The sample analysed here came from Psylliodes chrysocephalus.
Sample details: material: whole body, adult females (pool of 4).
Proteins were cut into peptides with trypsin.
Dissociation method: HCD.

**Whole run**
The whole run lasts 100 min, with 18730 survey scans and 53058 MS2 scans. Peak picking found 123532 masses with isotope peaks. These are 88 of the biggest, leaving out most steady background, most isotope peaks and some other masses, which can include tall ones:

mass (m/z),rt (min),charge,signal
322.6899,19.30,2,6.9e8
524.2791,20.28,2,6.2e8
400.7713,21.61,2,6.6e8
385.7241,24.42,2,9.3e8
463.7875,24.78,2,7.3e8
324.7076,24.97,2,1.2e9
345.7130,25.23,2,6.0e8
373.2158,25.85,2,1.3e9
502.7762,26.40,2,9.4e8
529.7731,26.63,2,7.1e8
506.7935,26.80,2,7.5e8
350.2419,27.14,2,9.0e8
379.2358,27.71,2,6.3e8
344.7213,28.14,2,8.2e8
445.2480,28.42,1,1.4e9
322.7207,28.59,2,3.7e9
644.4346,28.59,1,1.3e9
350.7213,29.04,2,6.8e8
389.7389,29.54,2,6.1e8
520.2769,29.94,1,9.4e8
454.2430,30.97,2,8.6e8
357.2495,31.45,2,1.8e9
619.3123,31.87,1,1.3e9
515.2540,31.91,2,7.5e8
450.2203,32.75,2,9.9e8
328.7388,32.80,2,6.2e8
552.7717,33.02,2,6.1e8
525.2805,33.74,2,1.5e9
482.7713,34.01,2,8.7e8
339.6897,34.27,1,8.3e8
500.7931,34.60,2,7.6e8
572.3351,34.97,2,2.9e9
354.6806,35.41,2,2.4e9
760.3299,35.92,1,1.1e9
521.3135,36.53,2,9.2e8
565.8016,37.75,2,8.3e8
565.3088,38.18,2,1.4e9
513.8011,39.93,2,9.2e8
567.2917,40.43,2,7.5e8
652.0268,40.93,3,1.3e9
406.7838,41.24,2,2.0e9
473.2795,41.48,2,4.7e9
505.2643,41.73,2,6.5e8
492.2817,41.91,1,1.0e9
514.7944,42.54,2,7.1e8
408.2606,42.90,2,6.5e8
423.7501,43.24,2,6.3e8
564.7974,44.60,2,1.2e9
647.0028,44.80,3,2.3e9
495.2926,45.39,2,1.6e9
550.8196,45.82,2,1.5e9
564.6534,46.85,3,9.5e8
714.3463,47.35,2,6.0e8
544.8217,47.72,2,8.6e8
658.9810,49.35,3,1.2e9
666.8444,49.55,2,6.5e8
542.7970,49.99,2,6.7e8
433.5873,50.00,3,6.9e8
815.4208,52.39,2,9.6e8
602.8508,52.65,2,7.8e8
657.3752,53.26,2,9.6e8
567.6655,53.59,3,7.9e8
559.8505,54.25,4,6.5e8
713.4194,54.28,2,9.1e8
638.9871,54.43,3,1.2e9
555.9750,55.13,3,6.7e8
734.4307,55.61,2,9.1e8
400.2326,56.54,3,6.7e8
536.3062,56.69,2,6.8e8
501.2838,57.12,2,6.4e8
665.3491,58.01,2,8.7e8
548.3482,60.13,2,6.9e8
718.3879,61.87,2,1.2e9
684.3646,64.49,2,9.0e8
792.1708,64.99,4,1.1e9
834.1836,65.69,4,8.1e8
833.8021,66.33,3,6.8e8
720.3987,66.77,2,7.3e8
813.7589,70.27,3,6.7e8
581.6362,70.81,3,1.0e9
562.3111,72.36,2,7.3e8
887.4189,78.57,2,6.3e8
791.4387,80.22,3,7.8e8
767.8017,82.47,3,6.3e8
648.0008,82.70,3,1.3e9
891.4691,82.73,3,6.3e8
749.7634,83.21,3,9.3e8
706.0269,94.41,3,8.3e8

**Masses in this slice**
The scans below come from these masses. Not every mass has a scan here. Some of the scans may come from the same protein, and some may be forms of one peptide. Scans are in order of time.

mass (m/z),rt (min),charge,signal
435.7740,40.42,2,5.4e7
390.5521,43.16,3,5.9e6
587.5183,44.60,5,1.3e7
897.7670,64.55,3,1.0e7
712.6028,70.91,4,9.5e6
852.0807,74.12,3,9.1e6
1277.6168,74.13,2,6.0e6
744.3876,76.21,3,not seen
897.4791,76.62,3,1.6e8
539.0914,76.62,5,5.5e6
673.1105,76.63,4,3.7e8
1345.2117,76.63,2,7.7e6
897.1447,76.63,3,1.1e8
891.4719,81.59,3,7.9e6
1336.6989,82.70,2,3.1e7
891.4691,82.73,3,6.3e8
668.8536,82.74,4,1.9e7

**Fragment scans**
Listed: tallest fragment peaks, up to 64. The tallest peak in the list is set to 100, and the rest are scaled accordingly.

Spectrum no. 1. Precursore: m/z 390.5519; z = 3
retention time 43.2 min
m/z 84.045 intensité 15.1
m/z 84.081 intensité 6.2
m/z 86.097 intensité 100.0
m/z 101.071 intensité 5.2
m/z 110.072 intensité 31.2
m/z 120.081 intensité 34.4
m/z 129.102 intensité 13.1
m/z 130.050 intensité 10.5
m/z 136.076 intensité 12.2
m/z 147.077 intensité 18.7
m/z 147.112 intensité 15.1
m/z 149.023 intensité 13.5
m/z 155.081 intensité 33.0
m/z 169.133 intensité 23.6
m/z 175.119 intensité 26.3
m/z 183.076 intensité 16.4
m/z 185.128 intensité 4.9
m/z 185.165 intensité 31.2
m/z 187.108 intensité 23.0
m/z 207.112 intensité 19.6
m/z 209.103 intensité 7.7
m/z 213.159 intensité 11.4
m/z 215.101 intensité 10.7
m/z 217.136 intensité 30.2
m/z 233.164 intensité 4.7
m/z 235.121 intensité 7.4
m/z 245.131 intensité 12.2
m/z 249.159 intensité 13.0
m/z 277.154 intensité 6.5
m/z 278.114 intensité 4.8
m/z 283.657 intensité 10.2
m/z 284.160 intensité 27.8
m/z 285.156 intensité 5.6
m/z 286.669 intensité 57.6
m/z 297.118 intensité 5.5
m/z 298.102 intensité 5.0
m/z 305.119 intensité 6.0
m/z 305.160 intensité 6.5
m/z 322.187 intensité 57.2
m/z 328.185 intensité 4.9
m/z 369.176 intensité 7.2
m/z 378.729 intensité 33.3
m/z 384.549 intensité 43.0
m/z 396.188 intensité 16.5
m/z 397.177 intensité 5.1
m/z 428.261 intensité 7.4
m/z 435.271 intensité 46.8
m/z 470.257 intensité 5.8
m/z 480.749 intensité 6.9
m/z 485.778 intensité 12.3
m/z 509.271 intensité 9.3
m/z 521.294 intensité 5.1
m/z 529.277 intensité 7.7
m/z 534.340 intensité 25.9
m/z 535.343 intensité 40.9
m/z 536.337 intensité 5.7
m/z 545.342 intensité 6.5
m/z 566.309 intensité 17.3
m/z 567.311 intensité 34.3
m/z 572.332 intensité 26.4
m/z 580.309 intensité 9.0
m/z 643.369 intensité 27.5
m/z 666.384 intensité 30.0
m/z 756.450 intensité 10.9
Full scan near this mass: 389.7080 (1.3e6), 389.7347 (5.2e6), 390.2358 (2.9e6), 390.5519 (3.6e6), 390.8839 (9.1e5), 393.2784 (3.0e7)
Proposed peptide: QADVLAHLFR
Confidence: very high, 99%
Protein: Uncharacterized protein (PSYICH_LOCUS1754, A0A9P0CJC7)
Peak labels: 86.097 -> imm(L/I), 286.669 -> y4²⁺, 322.187 -> y2, 435.271 -> y3, 384.549 -> precursor-H2O³⁺, 120.081 -> imm(F), 378.729 -> y6²⁺, 185.165 -> int VL-CO, 110.072 -> imm(H), 643.369 -> y5, 572.332 -> y4, 175.119 -> y1, 187.108 -> int DV-CO, 396.188 -> b4-H2O, 183.076 -> b2-NH3, 84.045 -> imm(Q-NH3), 485.778 -> y8²⁺, 213.159 -> int VL, 756.450 -> y6, 215.101 -> int DV, 509.271 -> b5-H2O, 580.309 -> b6-H2O, 209.103 -> int AH, 428.261 -> y7²⁺, 305.160 -> y2-NH3, 297.118 -> b3-H2O, 101.071 -> a1, 521.294 -> y9²⁺, 298.102 -> b3-NH3, 328.185 -> int DVL, 185.128 -> int LA

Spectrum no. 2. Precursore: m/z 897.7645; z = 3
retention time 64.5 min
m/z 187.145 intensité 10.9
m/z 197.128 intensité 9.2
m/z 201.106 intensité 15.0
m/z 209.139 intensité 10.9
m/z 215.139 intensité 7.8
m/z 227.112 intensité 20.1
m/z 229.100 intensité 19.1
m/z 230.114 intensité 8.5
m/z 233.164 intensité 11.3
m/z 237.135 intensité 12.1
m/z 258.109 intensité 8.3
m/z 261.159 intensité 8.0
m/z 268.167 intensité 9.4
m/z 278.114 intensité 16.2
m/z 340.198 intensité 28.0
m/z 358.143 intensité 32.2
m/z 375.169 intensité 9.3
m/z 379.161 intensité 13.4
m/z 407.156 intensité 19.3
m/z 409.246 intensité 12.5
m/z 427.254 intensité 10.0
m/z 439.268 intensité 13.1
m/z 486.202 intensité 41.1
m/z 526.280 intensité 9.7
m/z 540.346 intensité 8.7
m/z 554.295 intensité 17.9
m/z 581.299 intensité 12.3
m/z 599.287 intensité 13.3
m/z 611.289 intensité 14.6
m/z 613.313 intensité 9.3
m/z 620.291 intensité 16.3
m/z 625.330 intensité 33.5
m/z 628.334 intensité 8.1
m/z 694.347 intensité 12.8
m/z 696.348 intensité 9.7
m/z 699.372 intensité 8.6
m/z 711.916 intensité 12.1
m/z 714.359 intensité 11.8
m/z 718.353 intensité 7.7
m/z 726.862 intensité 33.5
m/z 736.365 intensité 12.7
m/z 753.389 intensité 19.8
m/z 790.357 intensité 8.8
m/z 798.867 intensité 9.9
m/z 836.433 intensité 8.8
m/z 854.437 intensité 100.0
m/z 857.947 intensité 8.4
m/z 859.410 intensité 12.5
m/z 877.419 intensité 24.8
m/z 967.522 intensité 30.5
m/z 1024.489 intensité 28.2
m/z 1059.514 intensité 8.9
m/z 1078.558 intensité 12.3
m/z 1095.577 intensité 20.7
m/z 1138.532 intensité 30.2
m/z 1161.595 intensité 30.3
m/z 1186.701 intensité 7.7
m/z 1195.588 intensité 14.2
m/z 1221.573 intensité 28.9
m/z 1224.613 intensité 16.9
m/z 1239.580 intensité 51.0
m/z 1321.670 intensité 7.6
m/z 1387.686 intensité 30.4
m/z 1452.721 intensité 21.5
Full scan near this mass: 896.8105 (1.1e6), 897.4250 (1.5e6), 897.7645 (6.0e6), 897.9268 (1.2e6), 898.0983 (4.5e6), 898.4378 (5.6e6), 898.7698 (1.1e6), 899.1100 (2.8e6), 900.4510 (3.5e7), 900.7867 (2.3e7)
Proposed peptide: LFQHSTYFNTPMEQITQADVLAH
Confidence: very high, 99%
Protein: Uncharacterized protein (PSYICH_LOCUS1754, A0A9P0CJC7)
Peak labels: 854.437 -> y8, 1239.580 -> b10, 486.202 -> int PMEQ, 726.862 -> y13²⁺, 625.330 -> y6, 358.143 -> int PME, 967.522 -> y9, 1138.532 -> b9, 1221.573 -> b10-H2O, 1024.489 -> b8, 340.198 -> y3, 877.419 -> b7, 1452.721 -> y13, 1095.577 -> y10, 227.112 -> y2, 753.389 -> y7, 229.100 -> int PM, 554.295 -> y5, 1224.613 -> y11, 620.291 -> b10²⁺, 201.106 -> int PM-CO, 611.289 -> b10-H2O²⁺, 599.287 -> int PMEQI, 439.268 -> y4, 736.365 -> y7-NH3, 859.410 -> b7-H2O, 1078.558 -> y10-NH3, 714.359 -> b6, 233.164 -> a2, 187.145 -> int IT-CO, 798.867 -> b13²⁺, 696.348 -> b6-H2O, 526.280 -> b4, 613.313 -> b5, 197.128 -> int IT-H2O, 790.357 -> b13-NH3²⁺, 836.433 -> y8-H2O, 230.114 -> int TQ, 258.109 -> int EQ, 261.159 -> b2, 215.139 -> int IT, 718.353 -> y13-NH3²⁺

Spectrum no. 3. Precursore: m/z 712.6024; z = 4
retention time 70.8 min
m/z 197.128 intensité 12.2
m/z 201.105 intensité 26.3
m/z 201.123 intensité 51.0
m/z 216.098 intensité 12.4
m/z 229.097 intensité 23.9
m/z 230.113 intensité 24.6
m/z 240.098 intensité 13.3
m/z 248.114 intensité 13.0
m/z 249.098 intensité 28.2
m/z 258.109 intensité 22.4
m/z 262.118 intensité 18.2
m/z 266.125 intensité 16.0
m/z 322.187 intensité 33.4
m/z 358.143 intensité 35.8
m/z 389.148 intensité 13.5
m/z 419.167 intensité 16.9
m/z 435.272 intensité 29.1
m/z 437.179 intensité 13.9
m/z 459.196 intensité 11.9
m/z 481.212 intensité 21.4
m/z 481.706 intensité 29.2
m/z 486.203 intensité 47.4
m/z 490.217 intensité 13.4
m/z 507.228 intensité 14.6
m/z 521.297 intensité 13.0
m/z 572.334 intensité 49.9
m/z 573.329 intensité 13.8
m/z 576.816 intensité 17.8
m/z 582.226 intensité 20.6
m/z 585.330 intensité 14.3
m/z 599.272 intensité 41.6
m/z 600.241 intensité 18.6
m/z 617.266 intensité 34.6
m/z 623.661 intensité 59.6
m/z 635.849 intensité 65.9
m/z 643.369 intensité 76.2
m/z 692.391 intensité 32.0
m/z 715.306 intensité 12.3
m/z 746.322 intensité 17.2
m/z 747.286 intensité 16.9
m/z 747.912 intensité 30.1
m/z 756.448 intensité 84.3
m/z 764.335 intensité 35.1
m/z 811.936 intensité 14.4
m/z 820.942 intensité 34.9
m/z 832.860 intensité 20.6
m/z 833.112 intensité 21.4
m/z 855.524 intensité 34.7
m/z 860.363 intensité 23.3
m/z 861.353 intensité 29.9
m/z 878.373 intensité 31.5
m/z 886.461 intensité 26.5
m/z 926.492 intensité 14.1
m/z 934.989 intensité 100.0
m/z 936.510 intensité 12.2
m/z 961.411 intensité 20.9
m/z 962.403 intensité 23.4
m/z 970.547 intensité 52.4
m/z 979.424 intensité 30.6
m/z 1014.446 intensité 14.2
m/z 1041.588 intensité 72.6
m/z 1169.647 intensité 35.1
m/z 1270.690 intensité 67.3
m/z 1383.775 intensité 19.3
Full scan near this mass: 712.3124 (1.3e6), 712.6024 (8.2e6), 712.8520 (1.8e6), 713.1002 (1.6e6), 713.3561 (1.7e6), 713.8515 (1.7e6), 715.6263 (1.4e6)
Relative to scan 1, the neutral mass is about 1677.75 Da heavier. Shared peaks include scan 1's y2, y3, y4, y5, y6 and y9²⁺.
Proposed peptide: QHSTYFNTPMEQITQADVLAHLFR
Confidence: very high, 99%
Protein: Uncharacterized protein (PSYICH_LOCUS1754, A0A9P0CJC7)
Peak labels: 934.989 -> y16²⁺, 756.448 -> y6, 643.369 -> y5, 1041.588 -> y9, 1270.690 -> y11, 635.849 -> y11²⁺, 623.661 -> y16³⁺, 970.547 -> y8, 572.334 -> y4, 486.203 -> int PMEQ, 358.143 -> int PME, 764.335 -> b6, 1169.647 -> y10, 820.942 -> y14²⁺, 855.524 -> y7, 617.266 -> b5, 322.187 -> y2, 692.391 -> y12²⁺, 878.373 -> b7, 979.424 -> b8, 747.912 -> y13-NH3²⁺, 861.353 -> b7-NH3, 481.706 -> b8-NH3²⁺, 435.272 -> y3, 249.098 -> b2-NH3, 886.461 -> y15²⁺, 230.113 -> int TQ, 962.403 -> b8-NH3, 860.363 -> b7-H2O, 258.109 -> int EQ, 481.212 -> b8-H2O²⁺, 961.411 -> b8-H2O, 1383.775 -> y12, 600.241 -> b5-NH3, 262.118 -> int FN, 576.816 -> y10-NH3²⁺, 746.322 -> b6-H2O, 266.125 -> b2, 811.936 -> y14-H2O²⁺, 585.330 -> y10²⁺, 437.179 -> b4-NH3, 389.148 -> int MEQ, 490.217 -> b8²⁺, 240.098 -> int EQ-H2O, 521.297 -> y9²⁺, 248.114 -> b2-H2O, 216.098 -> int NT

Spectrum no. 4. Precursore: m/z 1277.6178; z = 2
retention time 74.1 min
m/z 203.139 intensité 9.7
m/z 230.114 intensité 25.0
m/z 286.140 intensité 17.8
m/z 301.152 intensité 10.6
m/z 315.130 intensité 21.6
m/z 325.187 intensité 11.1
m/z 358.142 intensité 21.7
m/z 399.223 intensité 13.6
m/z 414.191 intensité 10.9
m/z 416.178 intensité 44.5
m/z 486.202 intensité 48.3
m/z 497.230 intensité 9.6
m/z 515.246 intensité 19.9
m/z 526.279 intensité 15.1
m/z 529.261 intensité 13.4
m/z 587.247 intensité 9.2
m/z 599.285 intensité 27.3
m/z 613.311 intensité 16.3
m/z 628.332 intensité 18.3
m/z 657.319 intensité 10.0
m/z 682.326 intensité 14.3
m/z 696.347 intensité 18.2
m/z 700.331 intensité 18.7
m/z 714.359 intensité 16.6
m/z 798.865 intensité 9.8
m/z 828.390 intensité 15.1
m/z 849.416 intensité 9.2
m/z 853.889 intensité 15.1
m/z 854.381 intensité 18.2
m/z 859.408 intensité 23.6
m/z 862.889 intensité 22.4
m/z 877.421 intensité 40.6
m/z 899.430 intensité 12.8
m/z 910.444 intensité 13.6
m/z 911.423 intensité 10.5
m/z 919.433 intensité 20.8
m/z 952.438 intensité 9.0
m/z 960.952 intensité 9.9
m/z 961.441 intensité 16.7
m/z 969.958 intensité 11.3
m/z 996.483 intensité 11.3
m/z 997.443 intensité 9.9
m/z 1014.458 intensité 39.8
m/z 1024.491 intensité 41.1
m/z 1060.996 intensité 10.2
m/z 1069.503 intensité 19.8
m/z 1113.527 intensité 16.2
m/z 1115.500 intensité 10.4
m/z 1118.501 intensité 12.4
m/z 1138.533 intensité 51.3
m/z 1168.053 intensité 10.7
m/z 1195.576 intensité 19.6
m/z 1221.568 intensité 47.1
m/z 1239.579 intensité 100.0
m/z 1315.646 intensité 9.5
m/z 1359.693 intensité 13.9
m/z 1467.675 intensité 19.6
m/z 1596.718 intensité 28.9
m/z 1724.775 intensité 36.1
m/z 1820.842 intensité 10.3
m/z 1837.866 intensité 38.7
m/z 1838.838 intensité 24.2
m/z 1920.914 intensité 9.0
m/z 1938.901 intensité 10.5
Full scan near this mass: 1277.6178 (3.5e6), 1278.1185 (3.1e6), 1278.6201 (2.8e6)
Against scan 2, the neutral mass is about 137.05 Da lighter. Recurring here: that scan's b4, b5, b6, b7, b8, b9, b10 and b13²⁺. Shifted by that mass: scan 2's y13 to 1315.646 (y12 here).
Proposed peptide: LFQHSTYFNTPMEQITQADVLA
Confidence: very high, 99%
Protein: Uncharacterized protein (PSYICH_LOCUS1754, A0A9P0CJC7)
Peak labels: 1239.579 -> b10, 1138.533 -> b9, 486.202 -> int PMEQ, 1221.568 -> b10-H2O, 416.178 -> int TQAD, 1024.491 -> b8, 877.421 -> b7, 1837.866 -> b15, 1724.775 -> b14, 1596.718 -> b13, 599.285 -> int PMEQI, 230.114 -> int TQ, 859.408 -> b7-H2O, 862.889 -> b14²⁺, 358.142 -> int PME, 315.130 -> int QAD, 919.433 -> b15²⁺, 1069.503 -> b18²⁺, 1467.675 -> b12, 700.331 -> int PMEQIT, 696.347 -> b6-H2O, 854.381 -> b14-NH3²⁺, 286.140 -> int ADV, 961.441 -> b16-NH3²⁺, 714.359 -> b6, 613.311 -> b5, 526.279 -> b4, 853.889 -> b14-H2O²⁺, 399.223 -> y4-H2O, 1118.501 -> b19-NH3²⁺, 969.958 -> b16²⁺, 301.152 -> int TQA, 1938.901 -> b16, 1820.842 -> b15-NH3, 1060.996 -> b18-NH3²⁺, 960.952 -> b16-H2O²⁺, 798.865 -> b13²⁺, 203.139 -> y2, 1315.646 -> y12, 1920.914 -> b16-H2O

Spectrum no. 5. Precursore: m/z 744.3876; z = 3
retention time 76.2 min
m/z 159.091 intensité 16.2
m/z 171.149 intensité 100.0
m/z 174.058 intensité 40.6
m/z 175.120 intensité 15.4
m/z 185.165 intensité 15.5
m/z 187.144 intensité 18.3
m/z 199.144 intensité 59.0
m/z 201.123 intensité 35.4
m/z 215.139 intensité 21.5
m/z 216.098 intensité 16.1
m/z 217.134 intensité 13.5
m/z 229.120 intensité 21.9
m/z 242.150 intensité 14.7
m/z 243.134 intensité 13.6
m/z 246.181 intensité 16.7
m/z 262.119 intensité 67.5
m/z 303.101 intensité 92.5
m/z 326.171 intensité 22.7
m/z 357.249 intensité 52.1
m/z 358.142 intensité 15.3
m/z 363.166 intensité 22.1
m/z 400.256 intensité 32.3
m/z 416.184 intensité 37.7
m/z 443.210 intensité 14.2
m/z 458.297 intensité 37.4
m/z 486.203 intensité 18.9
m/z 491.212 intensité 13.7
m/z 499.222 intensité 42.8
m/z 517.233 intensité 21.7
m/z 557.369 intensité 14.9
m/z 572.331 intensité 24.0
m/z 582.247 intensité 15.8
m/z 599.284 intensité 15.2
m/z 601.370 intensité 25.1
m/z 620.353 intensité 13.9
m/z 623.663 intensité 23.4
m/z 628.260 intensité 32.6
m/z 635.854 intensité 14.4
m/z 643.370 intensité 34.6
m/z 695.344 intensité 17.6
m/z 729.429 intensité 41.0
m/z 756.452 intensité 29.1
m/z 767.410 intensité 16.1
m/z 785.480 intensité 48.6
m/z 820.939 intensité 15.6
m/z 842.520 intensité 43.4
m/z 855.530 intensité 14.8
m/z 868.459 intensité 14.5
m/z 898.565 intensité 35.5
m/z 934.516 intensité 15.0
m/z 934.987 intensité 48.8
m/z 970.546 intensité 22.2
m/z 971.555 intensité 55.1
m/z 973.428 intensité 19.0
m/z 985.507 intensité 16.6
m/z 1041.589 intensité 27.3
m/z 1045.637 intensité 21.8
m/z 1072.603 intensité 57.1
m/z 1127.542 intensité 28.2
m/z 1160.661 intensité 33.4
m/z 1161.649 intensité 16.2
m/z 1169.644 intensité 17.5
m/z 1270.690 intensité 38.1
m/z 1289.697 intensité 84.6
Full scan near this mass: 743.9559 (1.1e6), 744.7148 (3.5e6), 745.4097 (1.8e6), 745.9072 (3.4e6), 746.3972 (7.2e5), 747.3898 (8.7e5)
Against scan 3, this peptide measures about 616.24 Da lighter. Recurring here: scan 3's y8, y9, y10, y11, y11²⁺, y14²⁺, y16²⁺ and y16³⁺.
Proposed peptide: FNTPMEQITQADVLAHLFR
Confidence: high, 90%
Protein: Uncharacterized protein (PSYICH_LOCUS1754, A0A9P0CJC7)
Peak labels: 262.119 -> b2, 934.987 -> y16²⁺, 1270.690 -> y11, 643.370 -> y5, 756.452 -> y6, 1041.589 -> y9, 572.331 -> y4, 623.663 -> y16³⁺, 970.546 -> y8, 363.166 -> b3, 486.203 -> int PMEQ, 1169.644 -> y10, 985.507 -> y17²⁺, 820.939 -> y14²⁺, 175.120 -> y1, 358.142 -> int PME, 599.284 -> int PMEQI, 855.530 -> y7, 635.854 -> y11²⁺

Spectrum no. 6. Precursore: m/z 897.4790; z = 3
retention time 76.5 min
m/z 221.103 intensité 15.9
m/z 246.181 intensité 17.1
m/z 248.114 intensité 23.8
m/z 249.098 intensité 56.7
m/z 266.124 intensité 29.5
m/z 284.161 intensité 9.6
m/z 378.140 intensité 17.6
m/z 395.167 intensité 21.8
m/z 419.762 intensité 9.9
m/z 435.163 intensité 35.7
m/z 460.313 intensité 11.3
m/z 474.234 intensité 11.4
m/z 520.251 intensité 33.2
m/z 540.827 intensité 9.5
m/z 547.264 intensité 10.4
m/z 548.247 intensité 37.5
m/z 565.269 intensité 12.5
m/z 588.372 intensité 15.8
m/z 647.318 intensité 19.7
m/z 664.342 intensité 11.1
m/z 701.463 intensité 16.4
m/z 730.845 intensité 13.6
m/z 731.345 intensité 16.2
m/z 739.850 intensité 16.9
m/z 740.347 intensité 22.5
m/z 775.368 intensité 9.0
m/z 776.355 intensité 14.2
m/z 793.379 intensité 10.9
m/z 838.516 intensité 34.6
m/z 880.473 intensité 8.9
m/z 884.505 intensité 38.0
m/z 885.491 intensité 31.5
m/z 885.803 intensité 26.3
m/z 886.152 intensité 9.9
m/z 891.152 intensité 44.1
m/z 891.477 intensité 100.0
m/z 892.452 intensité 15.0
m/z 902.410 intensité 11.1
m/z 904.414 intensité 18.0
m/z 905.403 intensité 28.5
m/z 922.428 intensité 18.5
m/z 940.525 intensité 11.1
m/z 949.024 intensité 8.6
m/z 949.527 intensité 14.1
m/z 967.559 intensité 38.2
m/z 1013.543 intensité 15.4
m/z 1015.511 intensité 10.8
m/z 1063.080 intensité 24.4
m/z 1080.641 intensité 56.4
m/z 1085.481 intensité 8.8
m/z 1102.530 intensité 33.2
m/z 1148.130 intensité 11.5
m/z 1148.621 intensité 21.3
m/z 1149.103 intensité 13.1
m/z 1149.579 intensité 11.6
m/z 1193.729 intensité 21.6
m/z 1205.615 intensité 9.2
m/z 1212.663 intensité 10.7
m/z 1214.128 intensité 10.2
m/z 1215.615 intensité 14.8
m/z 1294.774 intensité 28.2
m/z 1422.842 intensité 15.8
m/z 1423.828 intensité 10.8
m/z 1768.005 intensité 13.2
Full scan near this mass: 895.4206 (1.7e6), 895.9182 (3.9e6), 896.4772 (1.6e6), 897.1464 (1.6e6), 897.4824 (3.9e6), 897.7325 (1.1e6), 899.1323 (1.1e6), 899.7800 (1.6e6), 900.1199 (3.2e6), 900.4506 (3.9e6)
Proposed peptide: QHEGIVEEPTFQTILEHIQTLVK as its M+1 isotope
Confidence: very high, 99%
Protein: Uncharacterized protein (PSYICH_LOCUS1754, A0A9P0CJC7)
Peak labels: 891.477 -> precursor-NH3³⁺, 249.098 -> b2-NH3, 1080.641 -> y9, 967.559 -> y8, 884.505 -> y15²⁺, 548.247 -> b5-NH3, 435.163 -> b4-NH3, 838.516 -> y7, 266.124 -> b2, 905.403 -> b8-NH3, 1294.774 -> y11, 1063.080 -> y18²⁺, 248.114 -> b2-H2O, 740.347 -> b13-NH3²⁺, 395.167 -> b3, 1193.729 -> y10, 647.318 -> b6-NH3, 922.428 -> b8, 904.414 -> b8-H2O, 378.140 -> b3-NH3, 246.181 -> y2, 739.850 -> b13-H2O²⁺, 701.463 -> y6, 1422.842 -> y12, 588.372 -> y5, 1013.543 -> y17²⁺, 776.355 -> b7-NH3, 949.527 -> y16²⁺+i, 1768.005 -> y15, 565.269 -> b5, 1148.130 -> y20²⁺, 474.234 -> int PTFQ, 460.313 -> y4, 664.342 -> b6, 793.379 -> b7, 1212.663 -> y21²⁺, 547.264 -> b5-H2O, 419.762 -> y7²⁺, 540.827 -> y9²⁺, 775.368 -> b7-H2O, 949.024 -> y16²⁺

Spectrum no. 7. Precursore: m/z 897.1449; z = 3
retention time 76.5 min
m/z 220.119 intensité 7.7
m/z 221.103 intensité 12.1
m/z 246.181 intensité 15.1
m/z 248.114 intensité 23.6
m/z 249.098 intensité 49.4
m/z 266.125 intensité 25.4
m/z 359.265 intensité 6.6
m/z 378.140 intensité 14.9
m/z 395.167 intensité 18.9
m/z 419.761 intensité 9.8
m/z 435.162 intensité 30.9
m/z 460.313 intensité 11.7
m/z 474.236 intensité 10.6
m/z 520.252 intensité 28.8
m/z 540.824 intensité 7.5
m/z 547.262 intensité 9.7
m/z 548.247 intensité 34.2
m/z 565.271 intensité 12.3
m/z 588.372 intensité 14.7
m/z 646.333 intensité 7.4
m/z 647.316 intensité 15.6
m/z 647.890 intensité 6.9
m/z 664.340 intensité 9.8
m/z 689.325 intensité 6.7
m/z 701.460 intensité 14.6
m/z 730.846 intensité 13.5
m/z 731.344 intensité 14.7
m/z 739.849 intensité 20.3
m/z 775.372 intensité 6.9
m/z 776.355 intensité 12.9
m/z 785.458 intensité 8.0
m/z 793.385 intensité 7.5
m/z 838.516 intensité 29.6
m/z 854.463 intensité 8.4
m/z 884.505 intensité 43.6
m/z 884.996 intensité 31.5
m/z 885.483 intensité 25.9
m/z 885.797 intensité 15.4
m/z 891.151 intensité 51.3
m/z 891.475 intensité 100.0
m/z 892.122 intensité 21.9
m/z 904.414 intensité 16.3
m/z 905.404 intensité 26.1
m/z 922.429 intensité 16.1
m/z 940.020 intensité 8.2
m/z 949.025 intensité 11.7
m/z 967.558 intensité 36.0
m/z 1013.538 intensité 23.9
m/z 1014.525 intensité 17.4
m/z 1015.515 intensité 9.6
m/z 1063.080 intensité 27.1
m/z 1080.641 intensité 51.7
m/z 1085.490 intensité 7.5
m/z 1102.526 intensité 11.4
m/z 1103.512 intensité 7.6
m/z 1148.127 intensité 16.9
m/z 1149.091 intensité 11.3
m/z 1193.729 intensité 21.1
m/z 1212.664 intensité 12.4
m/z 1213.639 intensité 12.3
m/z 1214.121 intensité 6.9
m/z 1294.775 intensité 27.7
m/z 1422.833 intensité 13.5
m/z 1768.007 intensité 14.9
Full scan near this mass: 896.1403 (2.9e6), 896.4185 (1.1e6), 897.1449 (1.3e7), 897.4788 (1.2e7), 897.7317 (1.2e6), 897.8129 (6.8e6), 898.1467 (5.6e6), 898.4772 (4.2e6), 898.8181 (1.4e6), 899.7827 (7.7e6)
Proposed peptide: QHEGIVEEPTFQTILEHIQTLVK
Confidence: very high, 99%
Protein: Uncharacterized protein (PSYICH_LOCUS1754, A0A9P0CJC7)
Peak labels: 891.475 -> precursor-NH3³⁺, 1080.641 -> y9, 249.098 -> b2-NH3, 884.505 -> y15²⁺, 967.558 -> y8, 548.247 -> b5-NH3, 435.162 -> b4-NH3, 838.516 -> y7, 1294.775 -> y11, 1063.080 -> y18²⁺, 905.404 -> b8-NH3, 266.125 -> b2, 1013.538 -> y17²⁺, 248.114 -> b2-H2O, 1193.729 -> y10, 739.849 -> b13-H2O²⁺, 395.167 -> b3, 1148.127 -> y20²⁺, 904.414 -> b8-H2O, 922.429 -> b8, 647.316 -> b6-NH3, 246.181 -> y2, 378.140 -> b3-NH3, 1768.007 -> y15, 588.372 -> y5, 701.460 -> y6, 1422.833 -> y12, 776.355 -> b7-NH3, 1212.664 -> y21²⁺, 565.271 -> b5, 460.313 -> y4, 949.025 -> y16²⁺, 1102.526 -> b10-H2O, 474.236 -> int PTFQ, 419.761 -> y7²⁺, 664.340 -> b6, 547.262 -> b5-H2O, 854.463 -> y22³⁺, 940.020 -> y16-H2O²⁺, 785.458 -> y13²⁺, 540.824 -> y9²⁺, 793.385 -> b7, 646.333 -> b6-H2O, 1214.121 -> b21-NH3²⁺, 775.372 -> b7-H2O, 647.890 -> y11²⁺, 689.325 -> b12-H2O²⁺, 359.265 -> y3

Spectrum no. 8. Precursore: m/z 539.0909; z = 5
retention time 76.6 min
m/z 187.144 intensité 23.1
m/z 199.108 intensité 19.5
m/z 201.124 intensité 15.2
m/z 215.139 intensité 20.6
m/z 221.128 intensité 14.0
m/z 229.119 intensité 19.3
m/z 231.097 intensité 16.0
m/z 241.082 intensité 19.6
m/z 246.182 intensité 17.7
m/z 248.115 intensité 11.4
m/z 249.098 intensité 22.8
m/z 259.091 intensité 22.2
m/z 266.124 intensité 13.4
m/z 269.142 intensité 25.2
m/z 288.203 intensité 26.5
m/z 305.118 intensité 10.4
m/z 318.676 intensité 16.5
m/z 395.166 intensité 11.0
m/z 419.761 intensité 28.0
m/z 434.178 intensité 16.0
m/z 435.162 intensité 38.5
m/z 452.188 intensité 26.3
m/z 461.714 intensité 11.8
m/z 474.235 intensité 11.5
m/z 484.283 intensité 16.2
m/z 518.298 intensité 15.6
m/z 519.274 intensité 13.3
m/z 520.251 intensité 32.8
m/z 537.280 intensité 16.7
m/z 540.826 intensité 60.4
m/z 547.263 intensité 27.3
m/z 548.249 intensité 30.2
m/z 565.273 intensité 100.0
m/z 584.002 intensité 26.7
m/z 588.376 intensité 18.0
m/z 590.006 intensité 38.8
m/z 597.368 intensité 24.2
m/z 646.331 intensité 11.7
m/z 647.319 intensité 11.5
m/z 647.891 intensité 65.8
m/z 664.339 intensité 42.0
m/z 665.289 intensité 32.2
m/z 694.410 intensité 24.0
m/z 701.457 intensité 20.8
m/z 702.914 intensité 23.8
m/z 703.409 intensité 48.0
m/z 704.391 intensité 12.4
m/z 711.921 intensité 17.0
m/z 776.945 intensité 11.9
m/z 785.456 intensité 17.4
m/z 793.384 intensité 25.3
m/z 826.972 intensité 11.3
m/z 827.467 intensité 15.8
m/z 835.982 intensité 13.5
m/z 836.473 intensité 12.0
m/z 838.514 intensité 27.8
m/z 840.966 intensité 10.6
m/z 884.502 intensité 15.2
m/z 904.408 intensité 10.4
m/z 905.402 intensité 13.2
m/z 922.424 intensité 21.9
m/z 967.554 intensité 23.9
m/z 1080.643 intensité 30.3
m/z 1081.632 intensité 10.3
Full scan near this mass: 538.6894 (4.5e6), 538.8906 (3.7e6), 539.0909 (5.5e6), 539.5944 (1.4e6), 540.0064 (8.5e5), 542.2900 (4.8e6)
Proposed peptide: QHEGIVEEPTFQTILEHIQTLVK as its M+2 isotope
Confidence: very high, 99%
Protein: Uncharacterized protein (PSYICH_LOCUS1754, A0A9P0CJC7)
Peak labels: 565.273 -> b5, 647.891 -> y11²⁺, 540.826 -> y9²⁺, 703.409 -> y12-NH3²⁺, 664.339 -> b6, 590.006 -> y15³⁺, 435.162 -> b4-NH3, 1080.643 -> y9, 548.249 -> b5-NH3, 419.761 -> y7²⁺, 838.514 -> y7, 547.263 -> b5-H2O, 452.188 -> b4, 793.384 -> b7, 597.368 -> y10²⁺, 967.554 -> y8, 702.914 -> y12-H2O²⁺, 187.144 -> int TI-CO, 249.098 -> b2-NH3, 259.091 -> int EE, 922.424 -> b8, 701.457 -> y6, 215.139 -> int TI, 241.082 -> int EE-H2O, 199.108 -> int PT, 229.119 -> int VE, 588.376 -> y5, 246.182 -> y2, 785.456 -> y13²⁺, 711.921 -> y12²⁺, 537.280 -> a5, 484.283 -> y8²⁺, 231.097 -> int EE-CO, 434.178 -> b4-H2O, 827.467 -> y14-NH3²⁺, 884.502 -> y15²⁺, 201.124 -> int VE-CO, 835.982 -> y14²⁺, 266.124 -> b2, 905.402 -> b8-NH3, 776.945 -> y13-NH3²⁺, 461.714 -> b8²⁺, 646.331 -> b6-H2O, 474.235 -> int PTFQ, 647.319 -> b6-NH3, 248.115 -> b2-H2O, 826.972 -> y14-H2O²⁺, 395.166 -> b3, 904.408 -> b8-H2O

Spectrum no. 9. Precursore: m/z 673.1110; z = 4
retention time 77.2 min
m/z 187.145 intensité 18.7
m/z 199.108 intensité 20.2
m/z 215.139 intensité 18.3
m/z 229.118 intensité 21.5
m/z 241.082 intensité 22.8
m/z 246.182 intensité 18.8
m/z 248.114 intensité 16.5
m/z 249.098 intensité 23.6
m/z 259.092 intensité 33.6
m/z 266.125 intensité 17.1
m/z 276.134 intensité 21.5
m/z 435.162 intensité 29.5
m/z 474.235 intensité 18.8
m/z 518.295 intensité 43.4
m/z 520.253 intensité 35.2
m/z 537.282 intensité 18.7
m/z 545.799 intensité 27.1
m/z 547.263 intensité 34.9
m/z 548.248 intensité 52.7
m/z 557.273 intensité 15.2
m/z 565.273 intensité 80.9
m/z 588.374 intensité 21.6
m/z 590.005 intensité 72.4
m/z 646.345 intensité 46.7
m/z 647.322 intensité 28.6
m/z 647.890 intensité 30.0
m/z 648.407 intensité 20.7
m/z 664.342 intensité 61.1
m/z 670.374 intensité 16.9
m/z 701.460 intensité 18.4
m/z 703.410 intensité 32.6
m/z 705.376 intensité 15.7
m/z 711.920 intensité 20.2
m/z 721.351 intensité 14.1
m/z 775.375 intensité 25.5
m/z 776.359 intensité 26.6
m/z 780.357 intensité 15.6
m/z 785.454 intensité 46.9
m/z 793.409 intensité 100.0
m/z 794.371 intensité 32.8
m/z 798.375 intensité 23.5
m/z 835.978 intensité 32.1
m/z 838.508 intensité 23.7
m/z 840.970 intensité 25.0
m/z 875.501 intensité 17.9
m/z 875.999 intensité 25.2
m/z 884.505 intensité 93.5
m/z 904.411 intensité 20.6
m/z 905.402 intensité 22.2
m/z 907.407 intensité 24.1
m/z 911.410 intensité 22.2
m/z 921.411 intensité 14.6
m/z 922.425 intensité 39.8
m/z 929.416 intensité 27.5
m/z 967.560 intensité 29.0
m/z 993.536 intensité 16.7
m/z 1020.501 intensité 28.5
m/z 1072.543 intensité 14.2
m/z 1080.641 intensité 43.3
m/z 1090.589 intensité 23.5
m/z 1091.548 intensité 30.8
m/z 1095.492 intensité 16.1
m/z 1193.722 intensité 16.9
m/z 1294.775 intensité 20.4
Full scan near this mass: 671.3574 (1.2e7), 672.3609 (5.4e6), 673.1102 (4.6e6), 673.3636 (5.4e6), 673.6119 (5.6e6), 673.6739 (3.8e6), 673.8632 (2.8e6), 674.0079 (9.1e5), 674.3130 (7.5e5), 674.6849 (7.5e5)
The same neutral mass as scan 7, at another charge. Recurring here: scan 7's y7, y8, y9, y10, y11, y11²⁺, y13²⁺ and y15²⁺.
Proposed peptide: QHEGIVEEPTFQTILEHIQTLVK
Confidence: very high, 99%
Protein: Uncharacterized protein (PSYICH_LOCUS1754, A0A9P0CJC7)
Peak labels: 884.505 -> y15²⁺, 565.273 -> b5, 590.005 -> y15³⁺, 664.342 -> b6, 548.248 -> b5-NH3, 785.454 -> y13²⁺, 1080.641 -> y9, 922.425 -> b8, 547.263 -> b5-H2O, 259.092 -> int EE, 703.410 -> y12-NH3²⁺, 835.978 -> y14²⁺, 647.890 -> y11²⁺, 435.162 -> b4-NH3, 967.560 -> y8, 647.322 -> b6-NH3, 776.359 -> b7-NH3, 775.375 -> b7-H2O, 875.999 -> y15-NH3²⁺, 838.508 -> y7, 249.098 -> b2-NH3, 241.082 -> int EE-H2O, 905.402 -> b8-NH3, 588.374 -> y5, 229.118 -> int VE, 276.134 -> int FQ, 904.411 -> b8-H2O, 1294.775 -> y11, 199.108 -> int PT, 711.920 -> y12²⁺, 246.182 -> y2, 474.235 -> int PTFQ, 187.145 -> int TI-CO, 537.282 -> a5, 701.460 -> y6, 215.139 -> int TI, 875.501 -> y15-H2O²⁺, 266.125 -> b2, 1193.722 -> y10, 248.114 -> b2-H2O

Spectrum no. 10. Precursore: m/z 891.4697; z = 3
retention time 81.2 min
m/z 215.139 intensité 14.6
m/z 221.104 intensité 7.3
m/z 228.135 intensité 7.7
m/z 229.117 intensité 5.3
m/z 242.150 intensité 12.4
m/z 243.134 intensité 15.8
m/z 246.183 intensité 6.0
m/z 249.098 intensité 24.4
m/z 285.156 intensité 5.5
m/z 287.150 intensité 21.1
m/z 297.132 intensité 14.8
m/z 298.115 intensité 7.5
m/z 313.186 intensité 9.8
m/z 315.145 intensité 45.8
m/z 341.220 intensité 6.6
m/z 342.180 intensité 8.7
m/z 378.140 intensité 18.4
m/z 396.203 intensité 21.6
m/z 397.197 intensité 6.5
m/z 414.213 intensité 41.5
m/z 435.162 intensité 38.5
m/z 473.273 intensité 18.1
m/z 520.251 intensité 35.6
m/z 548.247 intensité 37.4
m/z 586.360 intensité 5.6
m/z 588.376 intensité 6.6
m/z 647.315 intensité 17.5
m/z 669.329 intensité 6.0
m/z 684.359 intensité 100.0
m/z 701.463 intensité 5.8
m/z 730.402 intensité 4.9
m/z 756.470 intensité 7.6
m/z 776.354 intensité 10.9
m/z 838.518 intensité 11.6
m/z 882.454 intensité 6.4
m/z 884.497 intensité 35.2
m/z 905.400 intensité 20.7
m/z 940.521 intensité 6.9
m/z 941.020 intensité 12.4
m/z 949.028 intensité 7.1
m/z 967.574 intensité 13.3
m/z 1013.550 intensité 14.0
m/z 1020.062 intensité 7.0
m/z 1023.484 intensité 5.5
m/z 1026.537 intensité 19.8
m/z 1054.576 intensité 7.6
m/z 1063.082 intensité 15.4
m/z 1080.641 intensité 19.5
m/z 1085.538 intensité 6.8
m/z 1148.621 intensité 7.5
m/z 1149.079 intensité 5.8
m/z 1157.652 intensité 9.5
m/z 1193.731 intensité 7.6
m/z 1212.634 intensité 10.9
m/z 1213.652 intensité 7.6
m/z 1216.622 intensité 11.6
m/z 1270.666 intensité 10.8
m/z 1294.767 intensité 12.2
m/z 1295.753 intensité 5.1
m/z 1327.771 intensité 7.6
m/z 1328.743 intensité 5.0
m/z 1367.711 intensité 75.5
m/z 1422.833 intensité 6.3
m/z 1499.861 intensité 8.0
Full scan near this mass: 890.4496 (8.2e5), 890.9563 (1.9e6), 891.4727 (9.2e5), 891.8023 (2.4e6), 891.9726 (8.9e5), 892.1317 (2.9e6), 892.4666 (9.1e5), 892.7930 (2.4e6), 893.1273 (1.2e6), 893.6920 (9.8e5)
Against scan 7, this peptide measures about 17.03 Da lighter. Recurring here: scan 7's y9, y10, y11, y12, y15²⁺, y16²⁺, y17²⁺ and y18²⁺. Moved by the same mass: scan 7's b2 to 249.098, b3 to 378.140, b5 to 548.247, b6 to 647.315, b7 to 776.354.
Proposed peptide: [Gln->pyro-Glu]-QHEGIVEEPTFQTILEHIQTLVK
Confidence: very high, 99%
Protein: Uncharacterized protein (PSYICH_LOCUS1754, A0A9P0CJC7)
Peak labels: 435.162 -> b4, 548.247 -> b5, 520.251 -> a5, 884.497 -> y15²⁺, 249.098 -> b2, 905.400 -> b8, 1080.641 -> y9, 378.140 -> b3, 647.315 -> b6, 1063.082 -> y18²⁺, 1013.550 -> y17²⁺, 967.574 -> y8, 941.020 -> y16-NH3²⁺+i, 1294.767 -> y11, 838.518 -> y7, 776.354 -> b7, 1212.634 -> y21²⁺, 1054.576 -> y18-NH3²⁺, 1193.731 -> y10, 221.104 -> a2, 949.028 -> y16²⁺, 940.521 -> y16-NH3²⁺, 588.376 -> y5, 1422.833 -> y12, 246.183 -> y2, 701.463 -> y6, 1149.079 -> b20-NH3²⁺

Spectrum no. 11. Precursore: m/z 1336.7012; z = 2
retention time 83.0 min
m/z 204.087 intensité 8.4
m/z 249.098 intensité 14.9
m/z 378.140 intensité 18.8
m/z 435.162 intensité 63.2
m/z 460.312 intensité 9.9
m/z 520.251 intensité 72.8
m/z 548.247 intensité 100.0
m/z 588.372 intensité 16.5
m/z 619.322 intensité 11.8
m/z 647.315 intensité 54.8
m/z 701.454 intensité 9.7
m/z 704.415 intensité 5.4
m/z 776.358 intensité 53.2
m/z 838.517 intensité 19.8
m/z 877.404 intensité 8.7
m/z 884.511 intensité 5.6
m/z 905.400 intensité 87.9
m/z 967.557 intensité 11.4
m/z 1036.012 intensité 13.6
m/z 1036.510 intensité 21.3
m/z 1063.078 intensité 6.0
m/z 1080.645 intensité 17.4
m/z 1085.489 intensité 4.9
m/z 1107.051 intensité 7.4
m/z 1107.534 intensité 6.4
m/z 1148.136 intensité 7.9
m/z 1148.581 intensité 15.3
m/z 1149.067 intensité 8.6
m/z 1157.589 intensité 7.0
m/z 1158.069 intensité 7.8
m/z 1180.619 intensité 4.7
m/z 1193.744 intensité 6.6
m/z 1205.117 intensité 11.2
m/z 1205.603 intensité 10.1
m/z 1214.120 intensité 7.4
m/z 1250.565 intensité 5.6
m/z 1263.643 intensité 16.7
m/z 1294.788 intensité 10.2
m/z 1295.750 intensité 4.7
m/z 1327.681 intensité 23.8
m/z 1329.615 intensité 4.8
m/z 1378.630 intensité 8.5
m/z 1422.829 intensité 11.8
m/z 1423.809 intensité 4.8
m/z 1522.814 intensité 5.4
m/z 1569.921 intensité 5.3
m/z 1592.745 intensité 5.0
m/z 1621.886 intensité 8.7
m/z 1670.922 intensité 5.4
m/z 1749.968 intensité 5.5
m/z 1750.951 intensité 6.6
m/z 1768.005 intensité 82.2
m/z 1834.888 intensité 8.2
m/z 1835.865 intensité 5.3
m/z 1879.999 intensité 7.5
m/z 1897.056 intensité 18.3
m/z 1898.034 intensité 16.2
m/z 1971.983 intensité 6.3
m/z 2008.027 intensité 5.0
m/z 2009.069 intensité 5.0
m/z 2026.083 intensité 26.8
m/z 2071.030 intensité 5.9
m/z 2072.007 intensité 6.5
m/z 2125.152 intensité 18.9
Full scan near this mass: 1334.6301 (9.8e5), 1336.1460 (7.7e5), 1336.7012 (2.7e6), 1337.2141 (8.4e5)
The same neutral mass as scan 10, at another charge, but 2 min later. Recurring here: that scan's y7, y8, y9, y10, y11, y12, y15²⁺ and y18²⁺.
Proposed peptide: [Gln->pyro-Glu]-QHEGIVEEPTFQTILEHIQTLVK
Confidence: very high, 99%
Protein: Uncharacterized protein (PSYICH_LOCUS1754, A0A9P0CJC7)
Peak labels: 548.247 -> b5, 905.400 -> b8, 1768.005 -> y15, 520.251 -> a5, 435.162 -> b4, 647.315 -> b6, 776.358 -> b7, 2026.083 -> y17, 1327.681 -> precursor-H2O²⁺, 838.517 -> y7, 2125.152 -> y18, 378.140 -> b3, 1897.056 -> y16, 1080.645 -> y9, 1263.643 -> b22²⁺, 588.372 -> y5, 1148.581 -> b20-H2O²⁺, 249.098 -> b2, 619.322 -> a6, 1422.829 -> y12, 967.557 -> y8, 1205.117 -> b21-H2O²⁺, 1294.788 -> y11, 1205.603 -> b21-NH3²⁺, 460.312 -> y4, 701.454 -> y6, 877.404 -> a8, 1149.067 -> b20-NH3²⁺, 1378.630 -> b12, 1834.888 -> b16, 1148.136 -> y20²⁺, 1879.999 -> y16-NH3, 1214.120 -> b21²⁺, 1107.051 -> b19²⁺, 1157.589 -> b20²⁺, 1750.951 -> y15-NH3, 1193.744 -> y10, 1063.078 -> y18²⁺, 884.511 -> y15²⁺, 1250.565 -> b11, 1749.968 -> y15-H2O, 1569.921 -> y13, 1592.745 -> b14, 2009.069 -> y17-NH3, 1085.489 -> b10-H2O

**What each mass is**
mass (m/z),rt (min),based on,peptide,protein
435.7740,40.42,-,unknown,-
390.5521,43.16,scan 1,QADVLAHLFR,Uncharacterized protein (A0A9P0CJC7)
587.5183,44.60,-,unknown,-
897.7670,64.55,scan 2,LFQHSTYFNTPMEQITQADVLAH,Uncharacterized protein (A0A9P0CJC7)
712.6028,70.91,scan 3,QHSTYFNTPMEQITQADVLAHLFR,Uncharacterized protein (A0A9P0CJC7)
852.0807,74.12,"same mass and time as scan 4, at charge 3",LFQHSTYFNTPMEQITQADVLA,Uncharacterized protein (A0A9P0CJC7)
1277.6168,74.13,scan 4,LFQHSTYFNTPMEQITQADVLA,Uncharacterized protein (A0A9P0CJC7)
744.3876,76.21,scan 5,FNTPMEQITQADVLAHLFR,Uncharacterized protein (A0A9P0CJC7)
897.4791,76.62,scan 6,QHEGIVEEPTFQTILEHIQTLVK as its M+1 isotope,Uncharacterized protein (A0A9P0CJC7)
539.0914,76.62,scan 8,QHEGIVEEPTFQTILEHIQTLVK as its M+2 isotope,Uncharacterized protein (A0A9P0CJC7)
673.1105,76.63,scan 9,QHEGIVEEPTFQTILEHIQTLVK,Uncharacterized protein (A0A9P0CJC7)
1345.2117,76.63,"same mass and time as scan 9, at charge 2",QHEGIVEEPTFQTILEHIQTLVK,Uncharacterized protein (A0A9P0CJC7)
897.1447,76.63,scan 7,QHEGIVEEPTFQTILEHIQTLVK,Uncharacterized protein (A0A9P0CJC7)
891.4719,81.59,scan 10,[Gln->pyro-Glu]-QHEGIVEEPTFQTILEHIQTLVK,Uncharacterized protein (A0A9P0CJC7)
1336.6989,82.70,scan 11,[Gln->pyro-Glu]-QHEGIVEEPTFQTILEHIQTLVK,Uncharacterized protein (A0A9P0CJC7)
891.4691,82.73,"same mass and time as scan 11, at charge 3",[Gln->pyro-Glu]-QHEGIVEEPTFQTILEHIQTLVK,Uncharacterized protein (A0A9P0CJC7)
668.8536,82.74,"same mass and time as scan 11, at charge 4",[Gln->pyro-Glu]-QHEGIVEEPTFQTILEHIQTLVK,Uncharacterized protein (A0A9P0CJC7)

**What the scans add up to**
- Scans 1, 2, 3, 4, 5, 6, 7, 8, 9, 10 and 11: 6 peptides of Uncharacterized protein (PSYICH_LOCUS1754, A0A9P0CJC7). These scans cover residues 89-137 of its 466 residues.